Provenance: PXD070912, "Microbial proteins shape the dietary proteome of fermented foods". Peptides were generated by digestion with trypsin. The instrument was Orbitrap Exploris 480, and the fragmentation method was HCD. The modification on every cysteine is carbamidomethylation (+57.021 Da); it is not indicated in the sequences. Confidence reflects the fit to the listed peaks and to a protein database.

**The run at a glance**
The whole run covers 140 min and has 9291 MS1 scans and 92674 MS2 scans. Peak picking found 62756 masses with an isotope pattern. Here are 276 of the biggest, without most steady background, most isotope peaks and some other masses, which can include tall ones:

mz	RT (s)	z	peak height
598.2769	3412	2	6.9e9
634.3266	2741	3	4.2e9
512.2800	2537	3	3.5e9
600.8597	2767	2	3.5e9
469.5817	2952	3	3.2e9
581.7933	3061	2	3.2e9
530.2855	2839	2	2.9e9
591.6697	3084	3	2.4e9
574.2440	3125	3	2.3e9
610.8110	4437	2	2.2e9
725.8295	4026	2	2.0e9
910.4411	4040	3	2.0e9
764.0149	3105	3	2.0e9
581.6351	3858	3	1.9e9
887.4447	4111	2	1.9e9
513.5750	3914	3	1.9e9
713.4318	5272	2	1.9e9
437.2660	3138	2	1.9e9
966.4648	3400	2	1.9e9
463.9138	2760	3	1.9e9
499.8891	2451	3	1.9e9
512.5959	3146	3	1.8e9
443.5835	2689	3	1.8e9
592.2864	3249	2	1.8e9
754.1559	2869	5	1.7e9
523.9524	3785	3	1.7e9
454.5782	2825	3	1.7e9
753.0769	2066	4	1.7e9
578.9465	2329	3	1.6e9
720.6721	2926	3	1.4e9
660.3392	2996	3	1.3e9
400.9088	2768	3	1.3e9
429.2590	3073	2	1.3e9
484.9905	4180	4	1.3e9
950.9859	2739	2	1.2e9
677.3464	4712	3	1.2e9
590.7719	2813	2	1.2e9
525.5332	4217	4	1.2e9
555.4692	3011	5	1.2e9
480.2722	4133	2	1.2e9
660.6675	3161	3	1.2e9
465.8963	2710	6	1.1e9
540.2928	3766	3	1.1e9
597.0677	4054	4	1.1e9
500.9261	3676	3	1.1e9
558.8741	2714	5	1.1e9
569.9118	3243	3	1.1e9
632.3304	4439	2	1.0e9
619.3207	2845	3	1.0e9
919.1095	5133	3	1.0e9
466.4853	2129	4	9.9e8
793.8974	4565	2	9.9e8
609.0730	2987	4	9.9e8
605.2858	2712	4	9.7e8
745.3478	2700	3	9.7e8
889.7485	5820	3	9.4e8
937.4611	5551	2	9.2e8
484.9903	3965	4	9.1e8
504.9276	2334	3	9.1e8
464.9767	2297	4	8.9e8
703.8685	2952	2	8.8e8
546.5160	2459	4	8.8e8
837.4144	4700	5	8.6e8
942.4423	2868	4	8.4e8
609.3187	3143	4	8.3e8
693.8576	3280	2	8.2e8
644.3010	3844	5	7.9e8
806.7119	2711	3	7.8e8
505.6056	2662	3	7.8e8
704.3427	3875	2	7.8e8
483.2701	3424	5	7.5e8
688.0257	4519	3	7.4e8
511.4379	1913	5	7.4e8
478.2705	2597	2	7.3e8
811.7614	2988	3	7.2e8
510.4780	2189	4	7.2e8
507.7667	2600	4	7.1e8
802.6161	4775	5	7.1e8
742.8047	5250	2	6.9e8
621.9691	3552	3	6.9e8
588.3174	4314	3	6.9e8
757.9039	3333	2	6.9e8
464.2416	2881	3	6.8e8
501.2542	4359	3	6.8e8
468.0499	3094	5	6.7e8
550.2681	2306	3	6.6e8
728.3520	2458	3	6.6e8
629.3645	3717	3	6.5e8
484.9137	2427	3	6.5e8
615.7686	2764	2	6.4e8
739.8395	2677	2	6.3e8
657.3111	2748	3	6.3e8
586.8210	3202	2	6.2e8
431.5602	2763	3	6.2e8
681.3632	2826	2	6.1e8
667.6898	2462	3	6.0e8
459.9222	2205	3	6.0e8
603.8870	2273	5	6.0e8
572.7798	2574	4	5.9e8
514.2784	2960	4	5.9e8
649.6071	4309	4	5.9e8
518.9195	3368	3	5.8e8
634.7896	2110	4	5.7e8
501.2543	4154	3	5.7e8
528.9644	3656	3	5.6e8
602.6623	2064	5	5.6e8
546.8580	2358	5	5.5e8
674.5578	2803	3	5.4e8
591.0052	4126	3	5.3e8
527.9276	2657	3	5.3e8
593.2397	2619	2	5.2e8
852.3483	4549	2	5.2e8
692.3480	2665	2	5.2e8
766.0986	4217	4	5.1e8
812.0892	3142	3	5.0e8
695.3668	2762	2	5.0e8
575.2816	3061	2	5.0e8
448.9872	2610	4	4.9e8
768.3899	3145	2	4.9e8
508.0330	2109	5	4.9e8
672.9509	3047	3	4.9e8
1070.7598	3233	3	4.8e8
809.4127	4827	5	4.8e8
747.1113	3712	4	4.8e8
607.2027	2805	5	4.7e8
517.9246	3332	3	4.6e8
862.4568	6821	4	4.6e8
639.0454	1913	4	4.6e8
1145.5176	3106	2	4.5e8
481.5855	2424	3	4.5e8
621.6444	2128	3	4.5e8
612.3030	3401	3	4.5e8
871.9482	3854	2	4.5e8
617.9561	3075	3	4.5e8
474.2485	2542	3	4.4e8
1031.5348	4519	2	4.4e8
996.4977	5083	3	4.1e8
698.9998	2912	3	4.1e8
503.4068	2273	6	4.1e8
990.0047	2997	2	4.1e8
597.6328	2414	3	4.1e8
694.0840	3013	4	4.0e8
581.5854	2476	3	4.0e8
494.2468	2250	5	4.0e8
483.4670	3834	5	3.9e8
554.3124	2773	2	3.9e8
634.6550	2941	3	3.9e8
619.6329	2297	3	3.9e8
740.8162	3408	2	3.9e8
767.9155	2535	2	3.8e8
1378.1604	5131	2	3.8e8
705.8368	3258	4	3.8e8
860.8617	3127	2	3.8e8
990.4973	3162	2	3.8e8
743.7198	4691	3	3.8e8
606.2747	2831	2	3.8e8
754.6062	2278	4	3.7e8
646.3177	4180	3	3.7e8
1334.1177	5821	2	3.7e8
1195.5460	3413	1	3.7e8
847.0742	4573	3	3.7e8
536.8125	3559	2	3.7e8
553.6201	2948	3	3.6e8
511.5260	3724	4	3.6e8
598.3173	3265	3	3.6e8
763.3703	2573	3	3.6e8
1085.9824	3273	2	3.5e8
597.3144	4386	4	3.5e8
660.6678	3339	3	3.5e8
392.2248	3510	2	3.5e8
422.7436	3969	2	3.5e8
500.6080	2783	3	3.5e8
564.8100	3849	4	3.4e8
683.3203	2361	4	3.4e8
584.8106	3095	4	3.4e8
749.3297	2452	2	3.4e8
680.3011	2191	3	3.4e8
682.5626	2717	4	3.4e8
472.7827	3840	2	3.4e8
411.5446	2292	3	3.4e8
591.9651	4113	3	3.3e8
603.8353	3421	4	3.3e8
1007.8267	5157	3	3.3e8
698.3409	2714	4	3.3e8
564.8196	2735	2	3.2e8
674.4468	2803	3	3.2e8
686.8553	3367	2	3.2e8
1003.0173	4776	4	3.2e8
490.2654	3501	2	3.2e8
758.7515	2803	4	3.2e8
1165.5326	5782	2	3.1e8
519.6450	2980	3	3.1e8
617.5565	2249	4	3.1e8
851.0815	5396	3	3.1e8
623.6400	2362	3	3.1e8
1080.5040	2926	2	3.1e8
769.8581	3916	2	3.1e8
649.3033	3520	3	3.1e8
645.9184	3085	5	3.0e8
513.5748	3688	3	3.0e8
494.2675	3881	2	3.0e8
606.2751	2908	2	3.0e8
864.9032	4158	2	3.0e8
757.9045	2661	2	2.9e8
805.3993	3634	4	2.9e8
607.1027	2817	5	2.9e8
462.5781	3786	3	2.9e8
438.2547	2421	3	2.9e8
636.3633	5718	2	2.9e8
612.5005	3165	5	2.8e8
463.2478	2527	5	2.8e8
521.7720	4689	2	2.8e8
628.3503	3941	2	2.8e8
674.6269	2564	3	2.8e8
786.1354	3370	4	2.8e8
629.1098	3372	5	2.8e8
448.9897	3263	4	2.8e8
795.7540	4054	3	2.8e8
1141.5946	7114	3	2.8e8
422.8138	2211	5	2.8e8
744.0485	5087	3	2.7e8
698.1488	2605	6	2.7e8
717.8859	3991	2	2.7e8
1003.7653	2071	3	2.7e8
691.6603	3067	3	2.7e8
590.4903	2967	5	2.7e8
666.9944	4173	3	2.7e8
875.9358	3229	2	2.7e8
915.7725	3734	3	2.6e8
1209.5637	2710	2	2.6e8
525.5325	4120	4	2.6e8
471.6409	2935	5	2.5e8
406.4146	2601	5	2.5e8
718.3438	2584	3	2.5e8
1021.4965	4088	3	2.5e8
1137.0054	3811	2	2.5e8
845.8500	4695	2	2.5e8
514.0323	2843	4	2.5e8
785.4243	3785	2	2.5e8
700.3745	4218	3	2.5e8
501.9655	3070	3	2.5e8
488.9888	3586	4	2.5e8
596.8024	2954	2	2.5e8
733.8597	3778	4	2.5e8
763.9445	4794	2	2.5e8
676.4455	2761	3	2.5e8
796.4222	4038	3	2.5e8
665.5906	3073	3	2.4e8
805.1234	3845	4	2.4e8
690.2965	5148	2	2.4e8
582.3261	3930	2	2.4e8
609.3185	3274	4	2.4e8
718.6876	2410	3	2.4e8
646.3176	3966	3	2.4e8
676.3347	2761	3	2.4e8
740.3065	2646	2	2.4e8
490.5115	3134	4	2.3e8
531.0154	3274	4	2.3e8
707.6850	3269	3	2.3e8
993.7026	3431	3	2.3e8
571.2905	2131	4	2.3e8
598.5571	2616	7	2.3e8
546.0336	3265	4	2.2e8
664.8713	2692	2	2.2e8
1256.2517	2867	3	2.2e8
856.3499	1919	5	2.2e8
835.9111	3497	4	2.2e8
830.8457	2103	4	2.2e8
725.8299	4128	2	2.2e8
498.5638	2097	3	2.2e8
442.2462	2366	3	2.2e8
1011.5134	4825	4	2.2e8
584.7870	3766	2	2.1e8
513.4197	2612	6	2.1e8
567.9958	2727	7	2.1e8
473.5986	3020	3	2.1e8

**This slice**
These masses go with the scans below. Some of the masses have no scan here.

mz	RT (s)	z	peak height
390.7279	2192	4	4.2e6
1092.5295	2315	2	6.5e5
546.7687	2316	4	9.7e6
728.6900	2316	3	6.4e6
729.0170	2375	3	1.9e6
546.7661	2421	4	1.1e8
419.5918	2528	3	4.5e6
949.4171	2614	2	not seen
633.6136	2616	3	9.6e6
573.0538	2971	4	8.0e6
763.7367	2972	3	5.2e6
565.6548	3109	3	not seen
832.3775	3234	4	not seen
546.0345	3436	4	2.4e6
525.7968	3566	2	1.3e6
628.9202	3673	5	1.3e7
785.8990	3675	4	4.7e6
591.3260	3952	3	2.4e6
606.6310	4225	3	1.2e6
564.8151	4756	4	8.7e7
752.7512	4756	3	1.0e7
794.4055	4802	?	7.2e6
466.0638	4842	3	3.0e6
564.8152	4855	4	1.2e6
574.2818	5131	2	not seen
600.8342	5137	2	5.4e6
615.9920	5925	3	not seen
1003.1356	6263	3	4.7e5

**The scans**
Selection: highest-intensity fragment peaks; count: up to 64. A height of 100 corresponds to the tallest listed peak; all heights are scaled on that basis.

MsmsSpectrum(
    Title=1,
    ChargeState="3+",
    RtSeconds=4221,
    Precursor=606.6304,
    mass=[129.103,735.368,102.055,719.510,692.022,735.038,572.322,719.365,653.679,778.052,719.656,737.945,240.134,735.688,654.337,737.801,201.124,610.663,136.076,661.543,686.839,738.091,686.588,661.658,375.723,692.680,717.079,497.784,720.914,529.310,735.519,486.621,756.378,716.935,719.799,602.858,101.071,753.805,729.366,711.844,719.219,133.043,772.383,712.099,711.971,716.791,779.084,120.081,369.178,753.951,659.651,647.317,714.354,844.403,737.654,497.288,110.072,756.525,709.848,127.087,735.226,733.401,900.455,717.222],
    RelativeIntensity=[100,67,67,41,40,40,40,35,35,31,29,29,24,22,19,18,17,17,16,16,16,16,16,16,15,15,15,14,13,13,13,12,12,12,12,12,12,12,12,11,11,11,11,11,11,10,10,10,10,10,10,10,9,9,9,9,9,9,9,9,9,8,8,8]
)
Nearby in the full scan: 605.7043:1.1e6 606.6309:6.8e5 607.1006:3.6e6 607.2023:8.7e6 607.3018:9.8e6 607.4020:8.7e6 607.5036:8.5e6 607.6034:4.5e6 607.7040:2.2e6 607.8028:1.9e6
Candidate sequences: unassigned

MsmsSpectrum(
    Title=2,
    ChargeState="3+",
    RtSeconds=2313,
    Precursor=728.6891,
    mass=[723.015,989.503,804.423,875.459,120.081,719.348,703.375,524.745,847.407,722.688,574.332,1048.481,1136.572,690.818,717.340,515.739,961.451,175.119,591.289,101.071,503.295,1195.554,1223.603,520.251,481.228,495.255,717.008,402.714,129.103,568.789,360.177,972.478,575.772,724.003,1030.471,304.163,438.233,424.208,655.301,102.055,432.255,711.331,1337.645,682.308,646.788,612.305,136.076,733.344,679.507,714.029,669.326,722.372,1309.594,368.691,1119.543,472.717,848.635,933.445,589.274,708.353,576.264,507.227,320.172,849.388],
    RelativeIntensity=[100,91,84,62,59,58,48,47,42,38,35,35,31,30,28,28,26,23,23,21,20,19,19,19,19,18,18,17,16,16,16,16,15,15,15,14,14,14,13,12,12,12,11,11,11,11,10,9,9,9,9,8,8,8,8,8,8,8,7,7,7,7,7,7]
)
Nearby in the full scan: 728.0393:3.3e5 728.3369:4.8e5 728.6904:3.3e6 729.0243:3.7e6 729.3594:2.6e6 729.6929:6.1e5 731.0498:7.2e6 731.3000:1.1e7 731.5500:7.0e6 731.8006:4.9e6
Candidate sequences:
#1 YRAEAQQNSFNATEAAKER [very strong, 99%]
Ions assigned: y1 +R at 175.12 | y2 +E at 304.16 | y3 +K at 432.26 | y4 +A at 503.30 | y5 +A at 574.33 | y6 +E at 703.38 | y7 +T at 804.42 | y7^2 at 402.71 | y8 +A at 875.46 | y8^2 at 438.23 | y9 +N at 989.50 | y9^2 at 495.26 | y10 +F at 1136.57 | y10^2 at 568.79 | y11 +S at 1223.60 | y11^2 at 612.31 | y12 +N at 1337.65 | y12^2 at 669.33 | b2 +YR at 320.17 | b4 +AE at 520.25 | b5 +A at 591.29 | b6 +Q at 719.35 | b6^2 at 360.18 | b7 +Q at 847.41 | b7^2 at 424.21 | b8 +N at 961.45 | b8^2 at 481.23 | b9 +S at 1048.48 | b9^2 at 524.75 | b10 +F at 1195.55 | b11 +N at 1309.59 | b11^2 at 655.30 | b12^2 +A at 690.82 | y9-NH3 at 972.48 | y10-NH3 at 1119.54 | b8-NH3^2 at 472.72 | b9-H2O at 1030.47 | b9-H2O^2 at 515.74 | b10-H2O^2 at 589.27 | b11-NH3^2 at 646.79 | b12-NH3^2 at 682.31 | precursor-H2O^3 at 722.69 | precursor-NH3^3 at 723.02 | Imm-Q at 101.07 | Imm-E at 102.06 | Imm-F at 120.08 | Imm-Y at 136.08

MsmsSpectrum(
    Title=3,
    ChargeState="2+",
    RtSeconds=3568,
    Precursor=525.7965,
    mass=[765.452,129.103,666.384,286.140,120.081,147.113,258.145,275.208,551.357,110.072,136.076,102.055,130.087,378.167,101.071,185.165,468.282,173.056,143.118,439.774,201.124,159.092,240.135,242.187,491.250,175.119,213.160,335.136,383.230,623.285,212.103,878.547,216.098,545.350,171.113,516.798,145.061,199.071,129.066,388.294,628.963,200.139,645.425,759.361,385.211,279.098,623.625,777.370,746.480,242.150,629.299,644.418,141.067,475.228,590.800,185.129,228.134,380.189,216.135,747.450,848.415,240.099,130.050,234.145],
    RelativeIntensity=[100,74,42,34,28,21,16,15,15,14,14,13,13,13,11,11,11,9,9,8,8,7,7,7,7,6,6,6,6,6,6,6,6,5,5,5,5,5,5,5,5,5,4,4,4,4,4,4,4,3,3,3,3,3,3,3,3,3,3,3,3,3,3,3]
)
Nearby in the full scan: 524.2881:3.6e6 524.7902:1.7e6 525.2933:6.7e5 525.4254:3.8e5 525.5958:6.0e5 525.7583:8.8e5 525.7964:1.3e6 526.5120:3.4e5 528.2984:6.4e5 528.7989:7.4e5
Candidate sequences:
#1 DGIVDYLKK [very strong, 99%]
Ions assigned: y1 +K at 147.11 | y2 +K at 275.21 | y3 +L at 388.29 | y4 +Y at 551.36 | y5 +D at 666.38 | y6 +V at 765.45 | y6^2 at 383.23 | y7^2 +I at 439.77 | y8^2 +G at 468.28 | b2 +DG at 173.06 | b3 +I at 286.14 | b4 +V at 385.21 | y1-H2O at 129.10 | y1-NH3 at 130.09 | a2 at 145.06 | a3 at 258.15 | internal GI-CO at 143.12 | internal GI at 171.11 | internal IV-CO at 185.17 | internal IV at 213.16 | internal LK at 242.19 | internal DY at 279.10 | internal VDY at 378.17 | internal IVDY at 491.25 | Imm-Y at 136.08

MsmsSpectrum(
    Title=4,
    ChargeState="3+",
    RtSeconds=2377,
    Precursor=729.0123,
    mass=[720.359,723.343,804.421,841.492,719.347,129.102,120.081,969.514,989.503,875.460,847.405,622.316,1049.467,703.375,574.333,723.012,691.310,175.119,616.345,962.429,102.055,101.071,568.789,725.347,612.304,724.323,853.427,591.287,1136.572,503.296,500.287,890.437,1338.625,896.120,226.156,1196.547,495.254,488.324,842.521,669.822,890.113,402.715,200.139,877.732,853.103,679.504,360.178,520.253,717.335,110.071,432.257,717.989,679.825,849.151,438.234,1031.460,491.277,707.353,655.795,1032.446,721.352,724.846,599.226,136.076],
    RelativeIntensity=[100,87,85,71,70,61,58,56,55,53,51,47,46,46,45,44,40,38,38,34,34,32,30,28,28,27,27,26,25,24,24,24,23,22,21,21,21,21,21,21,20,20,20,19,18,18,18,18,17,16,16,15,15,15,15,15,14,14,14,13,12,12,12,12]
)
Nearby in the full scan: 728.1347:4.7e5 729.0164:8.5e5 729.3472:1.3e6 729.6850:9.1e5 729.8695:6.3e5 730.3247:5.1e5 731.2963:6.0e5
Compared with scan 2, this peptide measures about 0.97 Da heavier. The peaks in common include scan 2's y7^2, y8, y8^2, y9, y9^2, y10, y10^2 and y11^2. Moved by the same mass, divided by the ion's charge: that scan's b8 to 962.43, b9 to 1049.47, b10 to 1196.55, b11^2 to 655.80, b12^2 to 691.31.
Candidate sequences:
#1 YRAEAQQN(+0.98)SFNATEAAKER [very strong, 99%]
Ions assigned: y1 +R at 175.12 | y3 +KE at 432.26 | y4 +A at 503.30 | y5 +A at 574.33 | y6 +E at 703.38 | y7 +T at 804.42 | y7^2 at 402.72 | y8 +A at 875.46 | y8^2 at 438.23 | y9 +N at 989.50 | y9^2 at 495.25 | y10 +F at 1136.57 | y10^2 at 568.79 | y11^2 +S at 612.30 | y12 +N(+0.98) at 1338.63 | y12^2 at 669.82 | b4 at 520.25 | b5 +A at 591.29 | b6 +Q at 719.35 | b6^2 at 360.18 | b7 +Q at 847.41 | b8 +N(+0.98) at 962.43 | b9 +S at 1049.47 | b10 +F at 1196.55 | b11^2 +N at 655.80 | b12^2 +A at 691.31 | y13-H2O^2 at 724.85 | b9-H2O at 1031.46 | b9-NH3 at 1032.45 | precursor-H2O^3 at 723.01 | precursor-NH3^3 at 723.34 | internal AK at 200.14 | Imm-Q at 101.07 | Imm-E at 102.06 | Imm-F at 120.08 | Imm-Y at 136.08

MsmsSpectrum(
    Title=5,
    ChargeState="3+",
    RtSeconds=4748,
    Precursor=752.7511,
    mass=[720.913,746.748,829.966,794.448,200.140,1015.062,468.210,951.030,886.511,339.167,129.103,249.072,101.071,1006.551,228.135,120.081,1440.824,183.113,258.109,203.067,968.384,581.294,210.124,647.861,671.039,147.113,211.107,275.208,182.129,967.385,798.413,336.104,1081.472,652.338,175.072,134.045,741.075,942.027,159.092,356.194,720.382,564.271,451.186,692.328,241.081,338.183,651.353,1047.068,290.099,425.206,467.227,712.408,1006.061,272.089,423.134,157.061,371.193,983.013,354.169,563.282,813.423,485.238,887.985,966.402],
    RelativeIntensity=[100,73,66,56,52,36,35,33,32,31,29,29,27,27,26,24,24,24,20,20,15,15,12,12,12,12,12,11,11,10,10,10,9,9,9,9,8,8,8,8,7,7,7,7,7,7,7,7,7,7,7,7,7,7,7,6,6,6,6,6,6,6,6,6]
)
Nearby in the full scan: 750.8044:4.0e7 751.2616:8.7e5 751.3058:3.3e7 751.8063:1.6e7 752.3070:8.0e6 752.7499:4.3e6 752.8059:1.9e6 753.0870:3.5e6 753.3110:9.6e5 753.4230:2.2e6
Candidate sequences:
#1 QVQELAFPGSAQDVERLLKK [strong, 90%]
Ions assigned: y1 +K at 147.11 | y2 +K at 275.21 | y13 at 1440.82 | y13^2 at 720.91 | y14^2 +F at 794.45 | y15^2 +A at 829.97 | y16^2 +L at 886.51 | y17^2 +E at 951.03 | y18^2 +Q at 1015.06 | b2 +QV at 228.14 | b3 +Q at 356.19 | b4 +E at 485.24 | y1-H2O at 129.10 | y13-NH3^2 at 712.41 | y17-H2O^2 at 942.03 | y18-H2O^2 at 1006.06 | y18-NH3^2 at 1006.55 | b2-H2O at 210.12 | b2-NH3 at 211.11 | b3-H2O at 338.18 | b3-NH3 at 339.17 | b4-H2O at 467.23 | b4-NH3 at 468.21 | b5-NH3 at 581.29 | b6-H2O at 651.35 | b6-NH3 at 652.34 | b7-H2O at 798.41 | b18-NH3^2 at 983.01 | b19-NH3^2 at 1047.07 | a1 at 101.07 | a2 at 200.14 | precursor-H2O^3 at 746.75 | internal QE at 258.11 | internal QEL at 371.19 | Imm-F at 120.08

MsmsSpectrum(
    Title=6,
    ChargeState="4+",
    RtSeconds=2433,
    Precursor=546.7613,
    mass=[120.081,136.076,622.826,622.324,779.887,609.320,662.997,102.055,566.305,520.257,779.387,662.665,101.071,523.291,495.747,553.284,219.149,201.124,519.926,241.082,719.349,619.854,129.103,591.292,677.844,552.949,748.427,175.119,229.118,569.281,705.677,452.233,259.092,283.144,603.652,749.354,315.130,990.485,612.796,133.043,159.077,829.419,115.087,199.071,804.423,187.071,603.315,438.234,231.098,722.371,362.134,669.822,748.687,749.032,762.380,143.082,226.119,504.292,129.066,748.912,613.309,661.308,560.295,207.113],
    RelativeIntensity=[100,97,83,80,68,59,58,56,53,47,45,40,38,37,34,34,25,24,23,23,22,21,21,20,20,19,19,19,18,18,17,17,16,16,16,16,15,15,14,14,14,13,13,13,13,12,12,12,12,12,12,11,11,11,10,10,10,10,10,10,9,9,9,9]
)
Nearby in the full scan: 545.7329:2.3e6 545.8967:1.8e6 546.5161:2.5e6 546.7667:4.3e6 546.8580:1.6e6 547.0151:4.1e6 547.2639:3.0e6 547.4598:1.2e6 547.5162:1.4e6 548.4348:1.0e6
The same neutral mass as scan 2, at another charge, but 2 min later. Recurring here: that scan's b4, b5, b6, y1, y7 and y8^2.
Candidate sequences:
#1 YRAEAQQNSFNATEAAKER [moderate, 80%]
Ions assigned: y1 +R at 175.12 | y7 at 804.42 | y8^2 +A at 438.23 | b4 at 520.26 | b5 +A at 591.29 | b6 +Q at 719.35 | Imm-Q at 101.07 | Imm-E at 102.06 | Imm-F at 120.08 | Imm-Y at 136.08

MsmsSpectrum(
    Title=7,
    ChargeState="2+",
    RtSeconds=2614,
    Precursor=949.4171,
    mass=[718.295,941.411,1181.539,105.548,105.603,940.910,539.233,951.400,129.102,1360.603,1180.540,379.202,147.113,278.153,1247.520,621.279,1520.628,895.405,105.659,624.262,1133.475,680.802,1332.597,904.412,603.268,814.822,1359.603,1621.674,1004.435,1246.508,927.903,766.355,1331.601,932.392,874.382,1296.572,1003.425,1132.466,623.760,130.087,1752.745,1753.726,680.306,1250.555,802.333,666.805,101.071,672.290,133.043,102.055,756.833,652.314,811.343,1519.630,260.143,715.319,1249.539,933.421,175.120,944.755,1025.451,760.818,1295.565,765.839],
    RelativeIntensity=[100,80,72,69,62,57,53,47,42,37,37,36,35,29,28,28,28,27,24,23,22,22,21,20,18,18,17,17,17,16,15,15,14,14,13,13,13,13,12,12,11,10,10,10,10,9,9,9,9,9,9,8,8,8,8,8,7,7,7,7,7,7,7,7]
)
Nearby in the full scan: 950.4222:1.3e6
Candidate sequences:
#1 GCQTRN(+0.98)GVEENICTMK [very strong, 98%]
Ions assigned: y1 +K at 147.11 | y2 +M at 278.15 | y3 +T at 379.20 | y4 +C at 539.23 | y5 +I at 652.31 | y6 +N at 766.36 | y7 +E at 895.41 | y10 +GVE at 1180.54 | y11 +N(+0.98) at 1295.57 | b5 at 603.27 | b6 +N(+0.98) at 718.30 | b8 +GV at 874.38 | b9 +E at 1003.43 | b10 +E at 1132.47 | b11 +N at 1246.51 | b11^2 at 623.76 | b12 +I at 1359.60 | b12^2 at 680.31 | b13 +C at 1519.63 | y1-H2O at 129.10 | y1-NH3 at 130.09 | y2-H2O at 260.14 | b14-NH3^2 at 802.33 | a12 at 1331.60 | precursor-NH3^2 at 940.91 | Imm-Q at 101.07 | Imm-E at 102.06 | Imm-C(cam) at 133.04 | precursor-NH3^2 iso1 at 941.41 | a12 iso1 at 1332.60

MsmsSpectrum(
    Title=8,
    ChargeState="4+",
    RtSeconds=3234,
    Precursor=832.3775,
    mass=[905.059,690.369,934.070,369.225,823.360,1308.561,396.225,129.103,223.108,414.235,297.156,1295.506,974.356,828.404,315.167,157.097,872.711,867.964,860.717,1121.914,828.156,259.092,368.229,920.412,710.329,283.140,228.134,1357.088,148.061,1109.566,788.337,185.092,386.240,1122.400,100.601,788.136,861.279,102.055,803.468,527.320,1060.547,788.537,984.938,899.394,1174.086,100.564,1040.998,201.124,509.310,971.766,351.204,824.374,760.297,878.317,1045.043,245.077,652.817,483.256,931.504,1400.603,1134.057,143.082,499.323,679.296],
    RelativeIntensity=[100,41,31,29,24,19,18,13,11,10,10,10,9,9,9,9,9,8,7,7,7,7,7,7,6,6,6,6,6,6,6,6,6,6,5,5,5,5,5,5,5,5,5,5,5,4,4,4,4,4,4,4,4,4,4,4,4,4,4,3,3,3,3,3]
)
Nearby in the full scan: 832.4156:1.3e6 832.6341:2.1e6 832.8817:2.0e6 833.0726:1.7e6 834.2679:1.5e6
Candidate sequences:
#1 GGLSVISPPTEEQQQRPEEEEKPDCDEKD [strong, 90%]
Ions assigned: y7 at 878.32 | y21^2 at 1308.56 | y21^3 at 872.71 | y22^2 +P at 1357.09 | y22^3 at 905.06 | y23^2 +S at 1400.60 | y23^3 at 934.07 | y24^3 +I at 971.77 | b3 +GGL at 228.13 | b4 +S at 315.17 | b5 +V at 414.24 | b6 +I at 527.32 | b4-H2O at 297.16 | b5-H2O at 396.23 | b6-H2O at 509.31 | a5 at 386.24 | a6 at 499.32 | internal SP-CO at 157.10 | internal SP at 185.09 | internal LS at 201.12 | internal DE at 245.08 | internal EE at 259.09 | Imm-E at 102.06

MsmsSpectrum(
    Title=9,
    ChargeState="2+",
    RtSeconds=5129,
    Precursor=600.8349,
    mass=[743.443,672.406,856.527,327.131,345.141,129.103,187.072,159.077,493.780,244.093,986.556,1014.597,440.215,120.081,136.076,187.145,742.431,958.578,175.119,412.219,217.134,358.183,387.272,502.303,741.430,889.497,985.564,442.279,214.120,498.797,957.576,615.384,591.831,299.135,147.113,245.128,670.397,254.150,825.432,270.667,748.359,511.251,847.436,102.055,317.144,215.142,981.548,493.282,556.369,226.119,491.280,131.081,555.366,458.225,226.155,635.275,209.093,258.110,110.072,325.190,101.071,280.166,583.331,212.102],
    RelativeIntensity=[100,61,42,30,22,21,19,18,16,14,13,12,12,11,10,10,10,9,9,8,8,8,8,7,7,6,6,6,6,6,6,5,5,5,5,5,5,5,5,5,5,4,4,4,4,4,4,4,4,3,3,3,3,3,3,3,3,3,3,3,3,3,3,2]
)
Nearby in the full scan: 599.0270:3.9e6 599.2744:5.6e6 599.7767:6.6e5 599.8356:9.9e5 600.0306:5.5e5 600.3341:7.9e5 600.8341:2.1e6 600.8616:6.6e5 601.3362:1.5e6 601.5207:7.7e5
Candidate sequences: no confident match

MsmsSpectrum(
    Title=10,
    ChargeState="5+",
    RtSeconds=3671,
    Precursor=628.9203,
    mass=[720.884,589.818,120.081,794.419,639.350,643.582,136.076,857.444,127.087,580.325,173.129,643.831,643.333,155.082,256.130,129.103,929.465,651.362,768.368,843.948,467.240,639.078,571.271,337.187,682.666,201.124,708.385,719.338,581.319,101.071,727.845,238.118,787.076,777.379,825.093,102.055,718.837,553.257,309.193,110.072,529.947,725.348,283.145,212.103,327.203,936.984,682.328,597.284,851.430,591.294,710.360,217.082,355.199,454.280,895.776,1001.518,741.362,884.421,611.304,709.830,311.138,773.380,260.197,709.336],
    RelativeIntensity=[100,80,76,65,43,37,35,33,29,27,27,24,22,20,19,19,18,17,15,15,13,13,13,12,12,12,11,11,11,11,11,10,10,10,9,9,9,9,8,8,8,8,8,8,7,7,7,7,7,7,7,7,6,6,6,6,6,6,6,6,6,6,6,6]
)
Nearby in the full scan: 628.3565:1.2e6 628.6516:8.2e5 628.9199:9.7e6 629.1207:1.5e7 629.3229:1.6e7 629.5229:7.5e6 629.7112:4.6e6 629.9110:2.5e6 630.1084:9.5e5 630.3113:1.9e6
Candidate sequences:
#1 GPTVTDPNTEKQGEVFYVPRDENLGHLK [very strong, 99%]
Ions assigned: y2 +LK at 260.20 | y4 +GH at 454.28 | y10^2 at 589.82 | y11^2 +V at 639.35 | y12^2 +Y at 720.88 | y13^2 +F at 794.42 | y13^3 at 529.95 | y14^2 +V at 843.95 | y16^2 +GE at 936.98 | y20^3 at 787.08 | y21^3 +N at 825.09 | y22^3 +P at 857.44 | y23^3 +D at 895.78 | y24^3 +T at 929.47 | b2 +GP at 155.08 | b3 +T at 256.13 | b4 +V at 355.20 | b6 +TD at 571.27 | b14^2 at 727.85 | b15^2 +V at 777.38 | y1-H2O at 129.10 | b3-H2O at 238.12 | b4-H2O at 337.19 | b6-H2O at 553.26 | b14-H2O^2 at 718.84 | b14-NH3^2 at 719.34 | b15-H2O^2 at 768.37 | a2 at 127.09 | a4 at 327.20 | internal TV-CO at 173.13 | internal TV at 201.12 | internal PN at 212.10 | internal TD at 217.08 | internal FY-CO at 283.15 | internal FY at 311.14 | internal PTVTDP at 611.30 | Imm-Q at 101.07 | Imm-E at 102.06 | Imm-H at 110.07 | Imm-F at 120.08 | Imm-Y at 136.08

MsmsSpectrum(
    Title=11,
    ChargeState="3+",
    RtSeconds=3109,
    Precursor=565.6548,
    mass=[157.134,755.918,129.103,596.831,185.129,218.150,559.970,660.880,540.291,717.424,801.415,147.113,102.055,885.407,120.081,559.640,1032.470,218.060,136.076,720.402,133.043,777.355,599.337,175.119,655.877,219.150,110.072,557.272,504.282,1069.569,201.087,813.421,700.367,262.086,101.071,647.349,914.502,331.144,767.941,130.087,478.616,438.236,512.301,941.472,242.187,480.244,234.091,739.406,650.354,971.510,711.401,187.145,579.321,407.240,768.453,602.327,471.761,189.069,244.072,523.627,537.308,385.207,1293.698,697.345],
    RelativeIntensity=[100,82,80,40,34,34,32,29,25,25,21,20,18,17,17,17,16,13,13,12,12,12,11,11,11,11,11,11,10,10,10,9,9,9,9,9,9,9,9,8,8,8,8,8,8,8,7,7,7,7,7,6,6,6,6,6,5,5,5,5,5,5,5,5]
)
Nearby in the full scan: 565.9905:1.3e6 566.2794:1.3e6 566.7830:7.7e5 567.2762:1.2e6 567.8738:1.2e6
Candidate sequences:
#1 AIAEIKKQYAVFDAK [very strong, 99%]
Ions assigned: y1 +K at 147.11 | y2 +A at 218.15 | y4 +FD at 480.24 | y5 +V at 579.32 | y6 +A at 650.35 | y7 +Y at 813.42 | y8 +Q at 941.47 | y9 +K at 1069.57 | y10^2 +K at 599.34 | y11^2 +I at 655.88 | y12^2 +E at 720.40 | y13^2 +A at 755.92 | y13^3 at 504.28 | b2 +AI at 185.13 | b4 +AE at 385.21 | b13^2 at 739.41 | y1-H2O at 129.10 | y1-NH3 at 130.09 | y12-H2O^2 at 711.40 | a2 at 157.13 | internal AE at 201.09 | internal IK at 242.19 | Imm-Q at 101.07 | Imm-E at 102.06 | Imm-F at 120.08 | Imm-Y at 136.08
Probably co-isolated: CGLTYVYQK/2 at m/z 566.28, with b2 at 218.06 | b3 at 331.14 | y3 at 438.24 | y5 at 700.37 | y6 at 801.42 | y7 at 914.50

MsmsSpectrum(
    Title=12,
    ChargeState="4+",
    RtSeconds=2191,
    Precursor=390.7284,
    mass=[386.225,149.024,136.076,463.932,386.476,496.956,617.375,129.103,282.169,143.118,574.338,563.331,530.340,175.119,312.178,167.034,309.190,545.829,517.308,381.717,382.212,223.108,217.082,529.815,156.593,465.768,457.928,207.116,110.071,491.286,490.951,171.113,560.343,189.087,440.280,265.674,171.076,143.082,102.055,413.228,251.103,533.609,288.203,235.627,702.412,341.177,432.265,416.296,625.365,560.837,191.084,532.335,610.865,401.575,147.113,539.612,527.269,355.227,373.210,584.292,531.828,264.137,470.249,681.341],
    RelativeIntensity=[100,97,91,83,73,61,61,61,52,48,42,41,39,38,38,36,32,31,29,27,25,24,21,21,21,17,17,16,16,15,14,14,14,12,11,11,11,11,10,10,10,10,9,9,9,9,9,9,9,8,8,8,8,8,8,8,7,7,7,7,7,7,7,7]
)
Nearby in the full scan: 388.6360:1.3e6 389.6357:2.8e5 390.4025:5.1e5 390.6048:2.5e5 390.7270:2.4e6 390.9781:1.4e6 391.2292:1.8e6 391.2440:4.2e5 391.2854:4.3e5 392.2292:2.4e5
Candidate sequences:
#1 AVSRIPRVPGGGTHR [very strong, 99%]
Ions assigned: y1 +R at 175.12 | y2 +H at 312.18 | y2^2 at 156.59 | y3 +T at 413.23 | y3^2 at 207.12 | y4 +G at 470.25 | y4^2 at 235.63 | y5 +G at 527.27 | y5^2 at 264.14 | y6 +G at 584.29 | y7 +P at 681.34 | y7^2 at 341.18 | y13^3 at 463.93 | y14^3 +V at 496.96 | b2 +AV at 171.11 | b8^2 at 440.28 | b11^2 +PGG at 545.83 | b12^2 +G at 574.34 | a2 at 143.12 | precursor-H2O^4 at 386.23 | Imm-H at 110.07 | precursor-H2O^4 iso1 at 386.48

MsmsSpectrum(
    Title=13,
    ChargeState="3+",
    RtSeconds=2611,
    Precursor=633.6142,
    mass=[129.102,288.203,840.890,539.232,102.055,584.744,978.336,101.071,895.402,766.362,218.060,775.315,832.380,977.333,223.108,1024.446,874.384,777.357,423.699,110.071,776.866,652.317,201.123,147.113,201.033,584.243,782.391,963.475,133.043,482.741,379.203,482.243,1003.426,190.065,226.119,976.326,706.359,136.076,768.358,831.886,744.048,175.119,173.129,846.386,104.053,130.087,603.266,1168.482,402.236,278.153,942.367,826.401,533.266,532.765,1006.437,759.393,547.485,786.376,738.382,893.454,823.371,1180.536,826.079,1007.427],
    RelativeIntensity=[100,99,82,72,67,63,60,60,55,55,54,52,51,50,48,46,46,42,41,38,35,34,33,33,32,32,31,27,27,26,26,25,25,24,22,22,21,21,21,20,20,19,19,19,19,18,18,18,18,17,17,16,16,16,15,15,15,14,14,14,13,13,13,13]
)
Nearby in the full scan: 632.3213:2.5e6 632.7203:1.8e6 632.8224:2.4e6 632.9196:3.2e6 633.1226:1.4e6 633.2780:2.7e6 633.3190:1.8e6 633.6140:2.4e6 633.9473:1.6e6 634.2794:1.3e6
Candidate sequences:
#1 GCQTRN(+0.98)GVEENICTMK at M+1 [strong, 90%]
Ions assigned: y1 +K at 147.11 | y2 +M at 278.15 | y3 +T at 379.20 | y4 +C at 539.23 | y5 +I at 652.32 | y6 +N at 766.36 | y7 +E at 895.40 | y8 +E at 1024.45 | y10 +GV at 1180.54 | y13^2 +TRN(+0.98) at 776.87 | y14^2 +Q at 840.89 | b2 +GC at 218.06 | b5 +QTR at 603.27 | b7 +N(+0.98)G at 775.32 | b8 +V at 874.38 | b9 +E at 1003.43 | y1-H2O at 129.10 | y1-NH3 at 130.09 | y8-H2O at 1006.44 | y8-NH3 at 1007.43 | y14-H2O^2 at 831.89 | y14-NH3^2 at 832.38 | a2 at 190.07 | a8 at 846.39 | Imm-Q at 101.07 | Imm-E at 102.06 | Imm-M at 104.05 | Imm-C(cam) at 133.04

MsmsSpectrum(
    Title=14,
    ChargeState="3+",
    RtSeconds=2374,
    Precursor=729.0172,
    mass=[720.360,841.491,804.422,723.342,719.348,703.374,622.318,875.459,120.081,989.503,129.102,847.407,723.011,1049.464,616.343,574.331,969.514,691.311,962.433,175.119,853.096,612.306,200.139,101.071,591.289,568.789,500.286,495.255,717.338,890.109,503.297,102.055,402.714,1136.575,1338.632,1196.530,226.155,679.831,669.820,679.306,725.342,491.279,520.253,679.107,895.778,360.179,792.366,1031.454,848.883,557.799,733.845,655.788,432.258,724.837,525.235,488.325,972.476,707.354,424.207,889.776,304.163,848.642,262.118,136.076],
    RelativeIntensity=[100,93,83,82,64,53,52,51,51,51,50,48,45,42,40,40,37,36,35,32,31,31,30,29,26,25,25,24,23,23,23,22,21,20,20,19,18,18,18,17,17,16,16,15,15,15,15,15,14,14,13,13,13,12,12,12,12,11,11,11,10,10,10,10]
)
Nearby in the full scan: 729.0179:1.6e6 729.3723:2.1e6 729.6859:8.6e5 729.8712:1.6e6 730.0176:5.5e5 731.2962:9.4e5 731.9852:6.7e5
Same precursor as scan 4 and at about the same time. Recurring here: that scan's y8, y9, y9^2, y10, y10^2, y11^2, y12 and y12^2.
Candidate sequences:
#1 YRAEAQQN(+0.98)SFNATEAAKER [very strong, 99%]
Ions assigned: y1 +R at 175.12 | y2 +E at 304.16 | y3 +K at 432.26 | y4 +A at 503.30 | y5 +A at 574.33 | y6 +E at 703.37 | y7 +T at 804.42 | y7^2 at 402.71 | y8 +A at 875.46 | y9 +N at 989.50 | y9^2 at 495.26 | y10 +F at 1136.58 | y10^2 at 568.79 | y11^2 +S at 612.31 | y12 +N(+0.98) at 1338.63 | y12^2 at 669.82 | y13^2 +Q at 733.85 | b4 at 520.25 | b5 +A at 591.29 | b6 +Q at 719.35 | b6^2 at 360.18 | b7 +Q at 847.41 | b7^2 at 424.21 | b8 +N(+0.98) at 962.43 | b9 +S at 1049.46 | b9^2 at 525.24 | b10 +F at 1196.53 | b11^2 +N at 655.79 | b12^2 +A at 691.31 | y9-NH3 at 972.48 | y13-H2O^2 at 724.84 | y13-NH3^2 at 725.34 | b9-H2O at 1031.45 | precursor-H2O^3 at 723.01 | precursor-NH3^3 at 723.34 | internal AK at 200.14 | internal FN at 262.12 | Imm-Q at 101.07 | Imm-E at 102.06 | Imm-F at 120.08 | Imm-Y at 136.08

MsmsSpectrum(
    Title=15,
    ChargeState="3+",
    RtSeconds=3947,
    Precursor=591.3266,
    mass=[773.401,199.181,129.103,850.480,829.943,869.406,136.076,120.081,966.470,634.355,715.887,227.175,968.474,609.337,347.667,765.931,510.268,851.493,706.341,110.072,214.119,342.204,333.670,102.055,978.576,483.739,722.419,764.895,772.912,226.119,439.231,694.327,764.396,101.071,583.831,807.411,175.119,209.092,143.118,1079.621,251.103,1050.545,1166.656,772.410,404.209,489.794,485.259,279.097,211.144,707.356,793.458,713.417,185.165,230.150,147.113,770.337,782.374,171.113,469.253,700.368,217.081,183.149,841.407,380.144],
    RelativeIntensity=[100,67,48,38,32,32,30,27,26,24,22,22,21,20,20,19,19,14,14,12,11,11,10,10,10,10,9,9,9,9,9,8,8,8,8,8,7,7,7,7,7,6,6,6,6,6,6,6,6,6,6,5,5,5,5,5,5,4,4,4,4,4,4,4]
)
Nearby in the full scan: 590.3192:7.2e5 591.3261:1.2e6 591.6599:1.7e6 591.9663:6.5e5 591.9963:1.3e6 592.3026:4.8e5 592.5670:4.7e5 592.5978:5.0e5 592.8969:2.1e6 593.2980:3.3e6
Candidate sequences:
#1 LLDYTSTKGAIVAYTR [very strong, 99%]
Ions assigned: y1 +R at 175.12 | y3 +YT at 439.23 | y4 +A at 510.27 | y5 +V at 609.34 | y6 +I at 722.42 | y7 +A at 793.46 | y8 +G at 850.48 | y9 +K at 978.58 | y9^2 at 489.79 | y10 +T at 1079.62 | y11 +S at 1166.66 | y11^2 at 583.83 | y12^2 +T at 634.36 | y13^2 +Y at 715.89 | y14^2 +D at 773.40 | y15^2 +L at 829.94 | b2 +LL at 227.18 | b3 +D at 342.20 | b10 at 1050.55 | y14-H2O^2 at 764.40 | a2 at 199.18 | internal VA-CO at 143.12 | internal VA at 171.11 | internal TK at 230.15 | internal DY-CO at 251.10 | internal DY at 279.10 | internal DYT at 380.14 | Imm-Y at 136.08 | y14-H2O^2 iso1 at 764.90

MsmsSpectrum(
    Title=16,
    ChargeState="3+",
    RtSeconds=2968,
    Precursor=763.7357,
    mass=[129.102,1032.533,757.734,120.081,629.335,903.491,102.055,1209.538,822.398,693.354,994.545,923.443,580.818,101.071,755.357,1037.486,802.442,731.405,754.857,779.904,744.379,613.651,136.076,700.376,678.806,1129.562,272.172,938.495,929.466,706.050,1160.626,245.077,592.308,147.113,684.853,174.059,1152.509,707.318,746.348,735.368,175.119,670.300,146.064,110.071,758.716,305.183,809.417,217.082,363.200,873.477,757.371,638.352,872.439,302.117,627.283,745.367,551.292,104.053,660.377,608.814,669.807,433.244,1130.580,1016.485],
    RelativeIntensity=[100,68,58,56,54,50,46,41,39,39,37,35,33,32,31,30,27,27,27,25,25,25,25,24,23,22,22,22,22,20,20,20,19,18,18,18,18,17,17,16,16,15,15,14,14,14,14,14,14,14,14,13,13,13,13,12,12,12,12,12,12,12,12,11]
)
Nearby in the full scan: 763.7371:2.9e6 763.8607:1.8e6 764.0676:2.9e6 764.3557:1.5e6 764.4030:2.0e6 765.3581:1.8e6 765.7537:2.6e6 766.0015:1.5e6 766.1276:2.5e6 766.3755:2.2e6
Candidate sequences:
#1 (+42.01)-MQGGKKAGESIKETAANIGASAK [very strong, 99%]
Ions assigned: y1 +K at 147.11 | y3 +SA at 305.18 | y5 +GA at 433.24 | y8 +ANI at 731.41 | y9 +A at 802.44 | y10 +T at 903.49 | y11 +E at 1032.53 | y12 +K at 1160.63 | y12^2 at 580.82 | y18^2 at 873.48 | y21^2 +GGK at 994.55 | y22^3 +Q at 706.05 | b1 +(+42.01)-M at 174.06 | b2 +Q at 302.12 | b10 at 1016.49 | b11 +I at 1129.56 | b12^2 +K at 629.34 | b14^2 +ET at 744.38 | b15^2 +A at 779.90 | b17^2 +AN at 872.44 | y1-H2O at 129.10 | b13-H2O^2 at 684.85 | b14-H2O^2 at 735.37 | a1 at 146.06 | precursor-H2O^3 at 757.73 | internal ES at 217.08 | Imm-Q at 101.07 | Imm-E at 102.06 | Imm-M at 104.05
Probably co-isolated: LGFGDNTETTQTSR/2 at m/z 763.86, with y1 at 175.12 | y3 at 363.20 | y5 at 592.31 | y6 at 693.35 | y7 at 822.40 | y8 at 923.44 | y9 at 1037.49 | y10 at 1152.51 | y11 at 1209.54

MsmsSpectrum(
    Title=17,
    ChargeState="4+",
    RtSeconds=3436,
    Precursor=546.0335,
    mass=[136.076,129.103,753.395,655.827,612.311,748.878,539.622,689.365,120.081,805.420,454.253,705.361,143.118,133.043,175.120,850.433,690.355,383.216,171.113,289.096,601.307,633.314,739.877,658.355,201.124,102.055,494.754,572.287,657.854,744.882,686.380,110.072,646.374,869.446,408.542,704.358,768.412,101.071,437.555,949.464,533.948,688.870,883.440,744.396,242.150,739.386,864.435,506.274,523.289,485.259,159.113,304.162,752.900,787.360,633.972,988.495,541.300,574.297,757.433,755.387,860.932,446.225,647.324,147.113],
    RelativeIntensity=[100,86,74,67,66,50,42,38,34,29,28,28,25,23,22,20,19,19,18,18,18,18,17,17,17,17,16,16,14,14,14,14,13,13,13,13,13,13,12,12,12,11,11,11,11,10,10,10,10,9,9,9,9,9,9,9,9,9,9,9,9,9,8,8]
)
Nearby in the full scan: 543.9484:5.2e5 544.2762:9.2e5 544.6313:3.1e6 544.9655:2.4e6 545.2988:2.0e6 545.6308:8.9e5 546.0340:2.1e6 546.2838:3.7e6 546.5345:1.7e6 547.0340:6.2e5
Candidate sequences:
#1 IGLCQLSVSPDKDSNIAHAR [very strong, 99%]
Ions assigned: y1 +R at 175.12 | y3 +HA at 383.22 | y4 +A at 454.25 | y7 +SNI at 768.41 | y8 +D at 883.44 | y9^2 +K at 506.27 | y11^2 +PD at 612.31 | y11^3 at 408.54 | y12^2 +S at 655.83 | y12^3 at 437.56 | y13^2 +V at 705.36 | y14^2 +S at 748.88 | y15^2 +L at 805.42 | y16^2 +Q at 869.45 | y17^2 +C at 949.46 | y17^3 at 633.31 | b2 +IG at 171.11 | b5 +LCQ at 572.29 | b16^2 at 864.44 | y14-H2O^2 at 739.88 | y16-NH3^2 at 860.93 | a2 at 143.12 | internal LS at 201.12 | internal QL at 242.15 | internal CQ at 289.10 | Imm-Q at 101.07 | Imm-H at 110.07 | Imm-C(cam) at 133.04

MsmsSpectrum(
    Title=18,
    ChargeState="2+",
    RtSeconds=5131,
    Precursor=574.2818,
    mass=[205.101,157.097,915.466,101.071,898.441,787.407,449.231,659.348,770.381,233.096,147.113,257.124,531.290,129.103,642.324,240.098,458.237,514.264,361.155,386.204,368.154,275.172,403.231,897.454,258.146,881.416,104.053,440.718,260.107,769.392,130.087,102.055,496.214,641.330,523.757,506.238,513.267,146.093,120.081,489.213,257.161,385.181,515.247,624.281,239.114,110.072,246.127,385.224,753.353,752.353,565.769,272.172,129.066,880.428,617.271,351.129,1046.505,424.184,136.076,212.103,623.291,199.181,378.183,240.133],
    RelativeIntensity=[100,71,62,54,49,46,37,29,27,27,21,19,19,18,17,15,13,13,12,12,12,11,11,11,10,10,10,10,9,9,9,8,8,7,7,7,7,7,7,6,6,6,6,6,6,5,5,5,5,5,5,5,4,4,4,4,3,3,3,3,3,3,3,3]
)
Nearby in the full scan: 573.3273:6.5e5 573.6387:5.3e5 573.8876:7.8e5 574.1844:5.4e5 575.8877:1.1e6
Candidate sequences:
#1 MTQQQQQQK [strong, 85%]
#2 TMQQQQQQK [very weak, 10%]
The order of two neighbouring residues is in doubt.
Ions assigned, assuming the first: y1 +K at 147.11 | y2 +Q at 275.17 | y3 +Q at 403.23 | y4 +Q at 531.29 | y5 +Q at 659.35 | y6 +Q at 787.41 | y7 +Q at 915.47 | y7^2 at 458.24 | b2 +MT at 233.10 | b3 +Q at 361.16 | b4 +Q at 489.21 | b5 +Q at 617.27 | y1-H2O at 129.10 | y1-NH3 at 130.09 | y2-H2O at 257.16 | y2-NH3 at 258.15 | y3-NH3 at 386.20 | y4-NH3 at 514.26 | y5-NH3 at 642.32 | y6-NH3 at 770.38 | y7-NH3 at 898.44 | a2 at 205.10 | precursor-NH3^2 at 565.77 | internal QQ at 257.12 | internal QQQ at 385.18 | Imm-Q at 101.07 | Imm-M at 104.05

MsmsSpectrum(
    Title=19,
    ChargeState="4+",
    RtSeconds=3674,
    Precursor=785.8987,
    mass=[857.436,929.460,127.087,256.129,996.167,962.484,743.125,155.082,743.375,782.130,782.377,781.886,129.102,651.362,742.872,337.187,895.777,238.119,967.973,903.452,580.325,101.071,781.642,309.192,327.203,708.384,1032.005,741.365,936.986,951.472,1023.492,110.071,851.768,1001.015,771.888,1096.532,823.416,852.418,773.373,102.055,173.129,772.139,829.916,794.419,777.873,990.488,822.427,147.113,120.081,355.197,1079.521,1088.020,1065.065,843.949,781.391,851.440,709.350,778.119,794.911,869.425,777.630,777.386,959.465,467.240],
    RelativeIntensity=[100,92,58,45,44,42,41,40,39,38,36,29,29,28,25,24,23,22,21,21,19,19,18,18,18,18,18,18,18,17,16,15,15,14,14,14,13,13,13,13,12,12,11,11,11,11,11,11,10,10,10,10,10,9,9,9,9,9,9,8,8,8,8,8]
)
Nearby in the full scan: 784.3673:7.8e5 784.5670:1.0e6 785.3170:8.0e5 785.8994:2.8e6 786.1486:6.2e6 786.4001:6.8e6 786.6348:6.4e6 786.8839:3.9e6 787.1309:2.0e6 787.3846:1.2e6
The same neutral mass as scan 10, in a different charge state and at about the same time. The peaks in common include scan 10's b4, b15^2, y13^2, y14^2, y16^2, y22^3, y23^3 and y24^3.
Candidate sequences:
#1 GPTVTDPNTEKQGEVFYVPRDENLGHLK [strong, 90%]
Ions assigned: y1 +K at 147.11 | y13^2 at 794.42 | y14^2 +V at 843.95 | y16^2 +GE at 936.99 | y17^2 +Q at 1001.02 | y18^2 +K at 1065.07 | y22^3 at 857.44 | y23^3 +D at 895.78 | y24^3 +T at 929.46 | y25^3 +V at 962.48 | y26^3 +T at 996.17 | b2 +GP at 155.08 | b3 +T at 256.13 | b4 +V at 355.20 | b8 at 782.38 | b15^2 at 777.39 | y1-H2O at 129.10 | b3-H2O at 238.12 | b4-H2O at 337.19 | a2 at 127.09 | a4 at 327.20 | precursor-H2O^4 at 781.39 | precursor-NH3^4 at 781.64 | Imm-Q at 101.07 | Imm-E at 102.06 | Imm-H at 110.07 | Imm-F at 120.08 | precursor-NH3^4 iso1 at 781.89 | precursor-NH3^4 iso2 at 782.13
Probably co-isolated: RFYLAGNQEQEFLKYQQEQGGHQSQK/4 at m/z 786.13, with b3 at 467.24 | b4 at 580.33 | b5 at 651.36 | b6 at 708.38 | y7 at 741.37 | b7 at 822.43 | y8 at 869.43 | b9 at 1079.52

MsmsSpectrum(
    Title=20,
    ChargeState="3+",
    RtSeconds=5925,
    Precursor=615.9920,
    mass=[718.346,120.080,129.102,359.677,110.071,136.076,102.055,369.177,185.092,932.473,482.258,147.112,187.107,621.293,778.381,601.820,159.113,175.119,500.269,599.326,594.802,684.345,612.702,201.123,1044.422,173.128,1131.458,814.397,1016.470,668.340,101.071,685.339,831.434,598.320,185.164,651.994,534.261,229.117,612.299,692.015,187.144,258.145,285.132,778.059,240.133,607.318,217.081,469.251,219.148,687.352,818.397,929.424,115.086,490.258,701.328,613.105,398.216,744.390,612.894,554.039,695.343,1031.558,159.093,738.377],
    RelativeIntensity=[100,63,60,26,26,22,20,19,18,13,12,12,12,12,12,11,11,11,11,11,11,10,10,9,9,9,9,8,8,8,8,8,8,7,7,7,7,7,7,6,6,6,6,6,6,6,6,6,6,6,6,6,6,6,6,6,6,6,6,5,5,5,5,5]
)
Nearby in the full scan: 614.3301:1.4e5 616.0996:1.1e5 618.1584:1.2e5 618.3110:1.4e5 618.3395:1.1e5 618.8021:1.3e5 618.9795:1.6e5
Candidate sequences:
#1 (+42.01)-AATTLVSEVTLPSSSGQR [very strong, 99%]
Ions assigned: y1 +R at 175.12 | y5 at 534.26 | y6 +S at 621.29 | y7 +P at 718.35 | y7^2 at 359.68 | y8 +L at 831.43 | y9 +T at 932.47 | b2 +(+42.01)-AA at 185.09 | b5 +TTL at 500.27 | y8-NH3 at 814.40 | b4-H2O at 369.18 | b5-H2O at 482.26 | a3 at 258.15 | Imm-Q at 101.07 | Imm-E at 102.06

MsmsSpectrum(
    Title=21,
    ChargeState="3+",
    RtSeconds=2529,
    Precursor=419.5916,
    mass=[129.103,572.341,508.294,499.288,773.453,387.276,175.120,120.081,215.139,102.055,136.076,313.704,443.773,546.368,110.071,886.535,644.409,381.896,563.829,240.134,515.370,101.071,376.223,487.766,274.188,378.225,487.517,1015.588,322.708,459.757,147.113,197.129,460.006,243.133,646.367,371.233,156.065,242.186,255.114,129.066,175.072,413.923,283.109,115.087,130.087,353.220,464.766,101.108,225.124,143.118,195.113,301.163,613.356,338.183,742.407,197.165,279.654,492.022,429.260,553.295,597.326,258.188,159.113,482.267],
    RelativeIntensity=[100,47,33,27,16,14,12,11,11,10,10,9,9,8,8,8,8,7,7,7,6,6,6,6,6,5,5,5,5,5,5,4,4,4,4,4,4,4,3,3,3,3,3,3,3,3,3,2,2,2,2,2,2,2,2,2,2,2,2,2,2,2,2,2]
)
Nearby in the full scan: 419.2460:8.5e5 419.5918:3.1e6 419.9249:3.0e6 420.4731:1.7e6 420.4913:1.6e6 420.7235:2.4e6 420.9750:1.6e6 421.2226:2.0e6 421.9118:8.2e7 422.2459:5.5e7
Candidate sequences:
#1 LKEIEEKLVR [very strong, 99%]
Ions assigned: y1 +R at 175.12 | y2 +V at 274.19 | y3 +L at 387.28 | y4 +K at 515.37 | y4^2 at 258.19 | y5 +E at 644.41 | y5^2 at 322.71 | y6 +E at 773.45 | y7 +I at 886.54 | y7^2 at 443.77 | y8 +E at 1015.59 | y8^2 at 508.29 | y9^2 +K at 572.34 | y9^3 at 381.90 | b2 +LK at 242.19 | b3 +E at 371.23 | b5 +IE at 613.36 | b6 +E at 742.41 | y5-H2O^2 at 313.70 | y6-H2O^2 at 378.23 | y8-H2O^2 at 499.29 | y9-NH3^2 at 563.83 | b3-H2O at 353.22 | precursor-NH3^3 at 413.92 | internal EI-CO at 215.14 | internal EI-H2O at 225.12 | internal EI at 243.13 | Imm-K at 101.11 | Imm-E at 102.06

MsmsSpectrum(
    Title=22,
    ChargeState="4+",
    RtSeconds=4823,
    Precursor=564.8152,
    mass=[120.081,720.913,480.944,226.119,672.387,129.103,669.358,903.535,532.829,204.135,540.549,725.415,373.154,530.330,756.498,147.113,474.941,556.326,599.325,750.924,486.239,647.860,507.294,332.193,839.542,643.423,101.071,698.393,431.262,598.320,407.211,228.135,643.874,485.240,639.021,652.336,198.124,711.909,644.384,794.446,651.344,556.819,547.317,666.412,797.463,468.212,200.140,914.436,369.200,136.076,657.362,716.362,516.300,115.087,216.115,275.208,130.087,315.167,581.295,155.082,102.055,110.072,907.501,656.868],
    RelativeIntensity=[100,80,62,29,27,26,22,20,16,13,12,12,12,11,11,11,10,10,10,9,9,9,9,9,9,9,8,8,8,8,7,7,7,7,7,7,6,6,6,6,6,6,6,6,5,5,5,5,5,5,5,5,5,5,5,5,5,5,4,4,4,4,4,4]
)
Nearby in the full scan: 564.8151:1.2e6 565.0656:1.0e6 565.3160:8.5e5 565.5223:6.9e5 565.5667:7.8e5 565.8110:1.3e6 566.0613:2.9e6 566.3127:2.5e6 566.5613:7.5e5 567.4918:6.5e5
Same neutral mass as scan 5, at another charge. Shared peaks include scan 5's b2, b4, y1, y2, y13^2 and y14^2.
Candidate sequences:
#1 QVQELAFPGSAQDVERLLKK [strong, 90%]
Ions assigned: y1 +K at 147.11 | y2 +K at 275.21 | y11^2 at 643.87 | y12^2 +G at 672.39 | y13^2 +P at 720.91 | y13^3 at 480.94 | y14^2 +F at 794.45 | b2 +QV at 228.14 | b4 +QE at 485.24 | b5 +L at 598.32 | b6 +A at 669.36 | y1-H2O at 129.10 | y1-NH3 at 130.09 | y9-NH3^2 at 556.33 | y13-H2O^2 at 711.91 | b4-NH3 at 468.21 | b5-NH3 at 581.30 | b6-H2O at 651.34 | b6-NH3 at 652.34 | a1 at 101.07 | a2 at 200.14 | internal PG at 155.08 | Imm-E at 102.06 | Imm-F at 120.08

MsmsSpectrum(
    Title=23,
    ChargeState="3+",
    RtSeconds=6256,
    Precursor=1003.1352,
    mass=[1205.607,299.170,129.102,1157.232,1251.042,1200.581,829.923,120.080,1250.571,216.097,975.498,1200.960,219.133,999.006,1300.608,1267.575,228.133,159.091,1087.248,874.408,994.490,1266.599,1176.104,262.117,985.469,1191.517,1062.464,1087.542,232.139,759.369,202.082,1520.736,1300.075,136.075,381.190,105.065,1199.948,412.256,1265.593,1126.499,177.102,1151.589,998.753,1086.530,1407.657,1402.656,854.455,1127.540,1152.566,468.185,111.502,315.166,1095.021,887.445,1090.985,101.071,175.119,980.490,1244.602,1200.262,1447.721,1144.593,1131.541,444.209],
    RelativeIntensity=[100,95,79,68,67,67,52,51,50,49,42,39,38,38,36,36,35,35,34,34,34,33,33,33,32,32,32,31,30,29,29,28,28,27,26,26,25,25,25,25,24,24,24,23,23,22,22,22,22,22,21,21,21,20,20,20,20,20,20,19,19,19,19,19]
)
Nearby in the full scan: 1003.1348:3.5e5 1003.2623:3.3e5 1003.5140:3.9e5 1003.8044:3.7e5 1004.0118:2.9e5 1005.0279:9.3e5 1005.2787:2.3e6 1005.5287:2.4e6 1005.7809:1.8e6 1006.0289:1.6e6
Candidate sequences:
#1 GFGFVTFASEQSMKDAIEGMN(+0.98)GQNLDGR [strong, 85%]
Ions assigned: y1 +R at 175.12 | y2 +G at 232.14 | y7 at 759.37 | y8 +N(+0.98) at 874.41 | y10 +GM at 1062.46 | y11 +E at 1191.52 | y20^2 at 1090.99 | y21^2 +A at 1126.50 | y23^2 +TF at 1250.57 | y24^2 +V at 1300.08 | b3 +GFG at 262.12 | a2 at 177.10 | Imm-Q at 101.07 | Imm-F at 120.08

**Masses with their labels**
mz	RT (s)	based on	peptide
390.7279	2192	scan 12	AVSRIPRVPGGGTHR
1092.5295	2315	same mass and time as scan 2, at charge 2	YRAEAQQNSFNATEAAKER
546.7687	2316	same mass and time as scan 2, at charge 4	YRAEAQQNSFNATEAAKER
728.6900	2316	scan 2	YRAEAQQNSFNATEAAKER
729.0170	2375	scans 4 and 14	YRAEAQQN(+0.98)SFNATEAAKER
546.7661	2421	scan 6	YRAEAQQNSFNATEAAKER (uncertain)
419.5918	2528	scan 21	LKEIEEKLVR
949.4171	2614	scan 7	GCQTRN(+0.98)GVEENICTMK
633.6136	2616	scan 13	GCQTRN(+0.98)GVEENICTMK at M+1
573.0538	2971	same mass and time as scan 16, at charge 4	(+42.01)-MQGGKKAGESIKETAANIGASAK
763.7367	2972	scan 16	(+42.01)-MQGGKKAGESIKETAANIGASAK
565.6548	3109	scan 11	AIAEIKKQYAVFDAK
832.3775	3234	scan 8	GGLSVISPPTEEQQQRPEEEEKPDCDEKD
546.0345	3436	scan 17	IGLCQLSVSPDKDSNIAHAR
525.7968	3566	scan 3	DGIVDYLKK
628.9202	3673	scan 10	GPTVTDPNTEKQGEVFYVPRDENLGHLK
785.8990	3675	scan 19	GPTVTDPNTEKQGEVFYVPRDENLGHLK
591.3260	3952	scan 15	LLDYTSTKGAIVAYTR
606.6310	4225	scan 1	no label
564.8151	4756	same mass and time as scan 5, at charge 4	QVQELAFPGSAQDVERLLKK
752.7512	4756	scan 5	QVQELAFPGSAQDVERLLKK
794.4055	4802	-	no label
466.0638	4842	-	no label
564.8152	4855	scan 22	QVQELAFPGSAQDVERLLKK
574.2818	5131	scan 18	MTQQQQQQK
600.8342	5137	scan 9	no label
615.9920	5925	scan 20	(+42.01)-AATTLVSEVTLPSSSGQR
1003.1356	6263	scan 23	GFGFVTFASEQSMKDAIEGMN(+0.98)GQNLDGR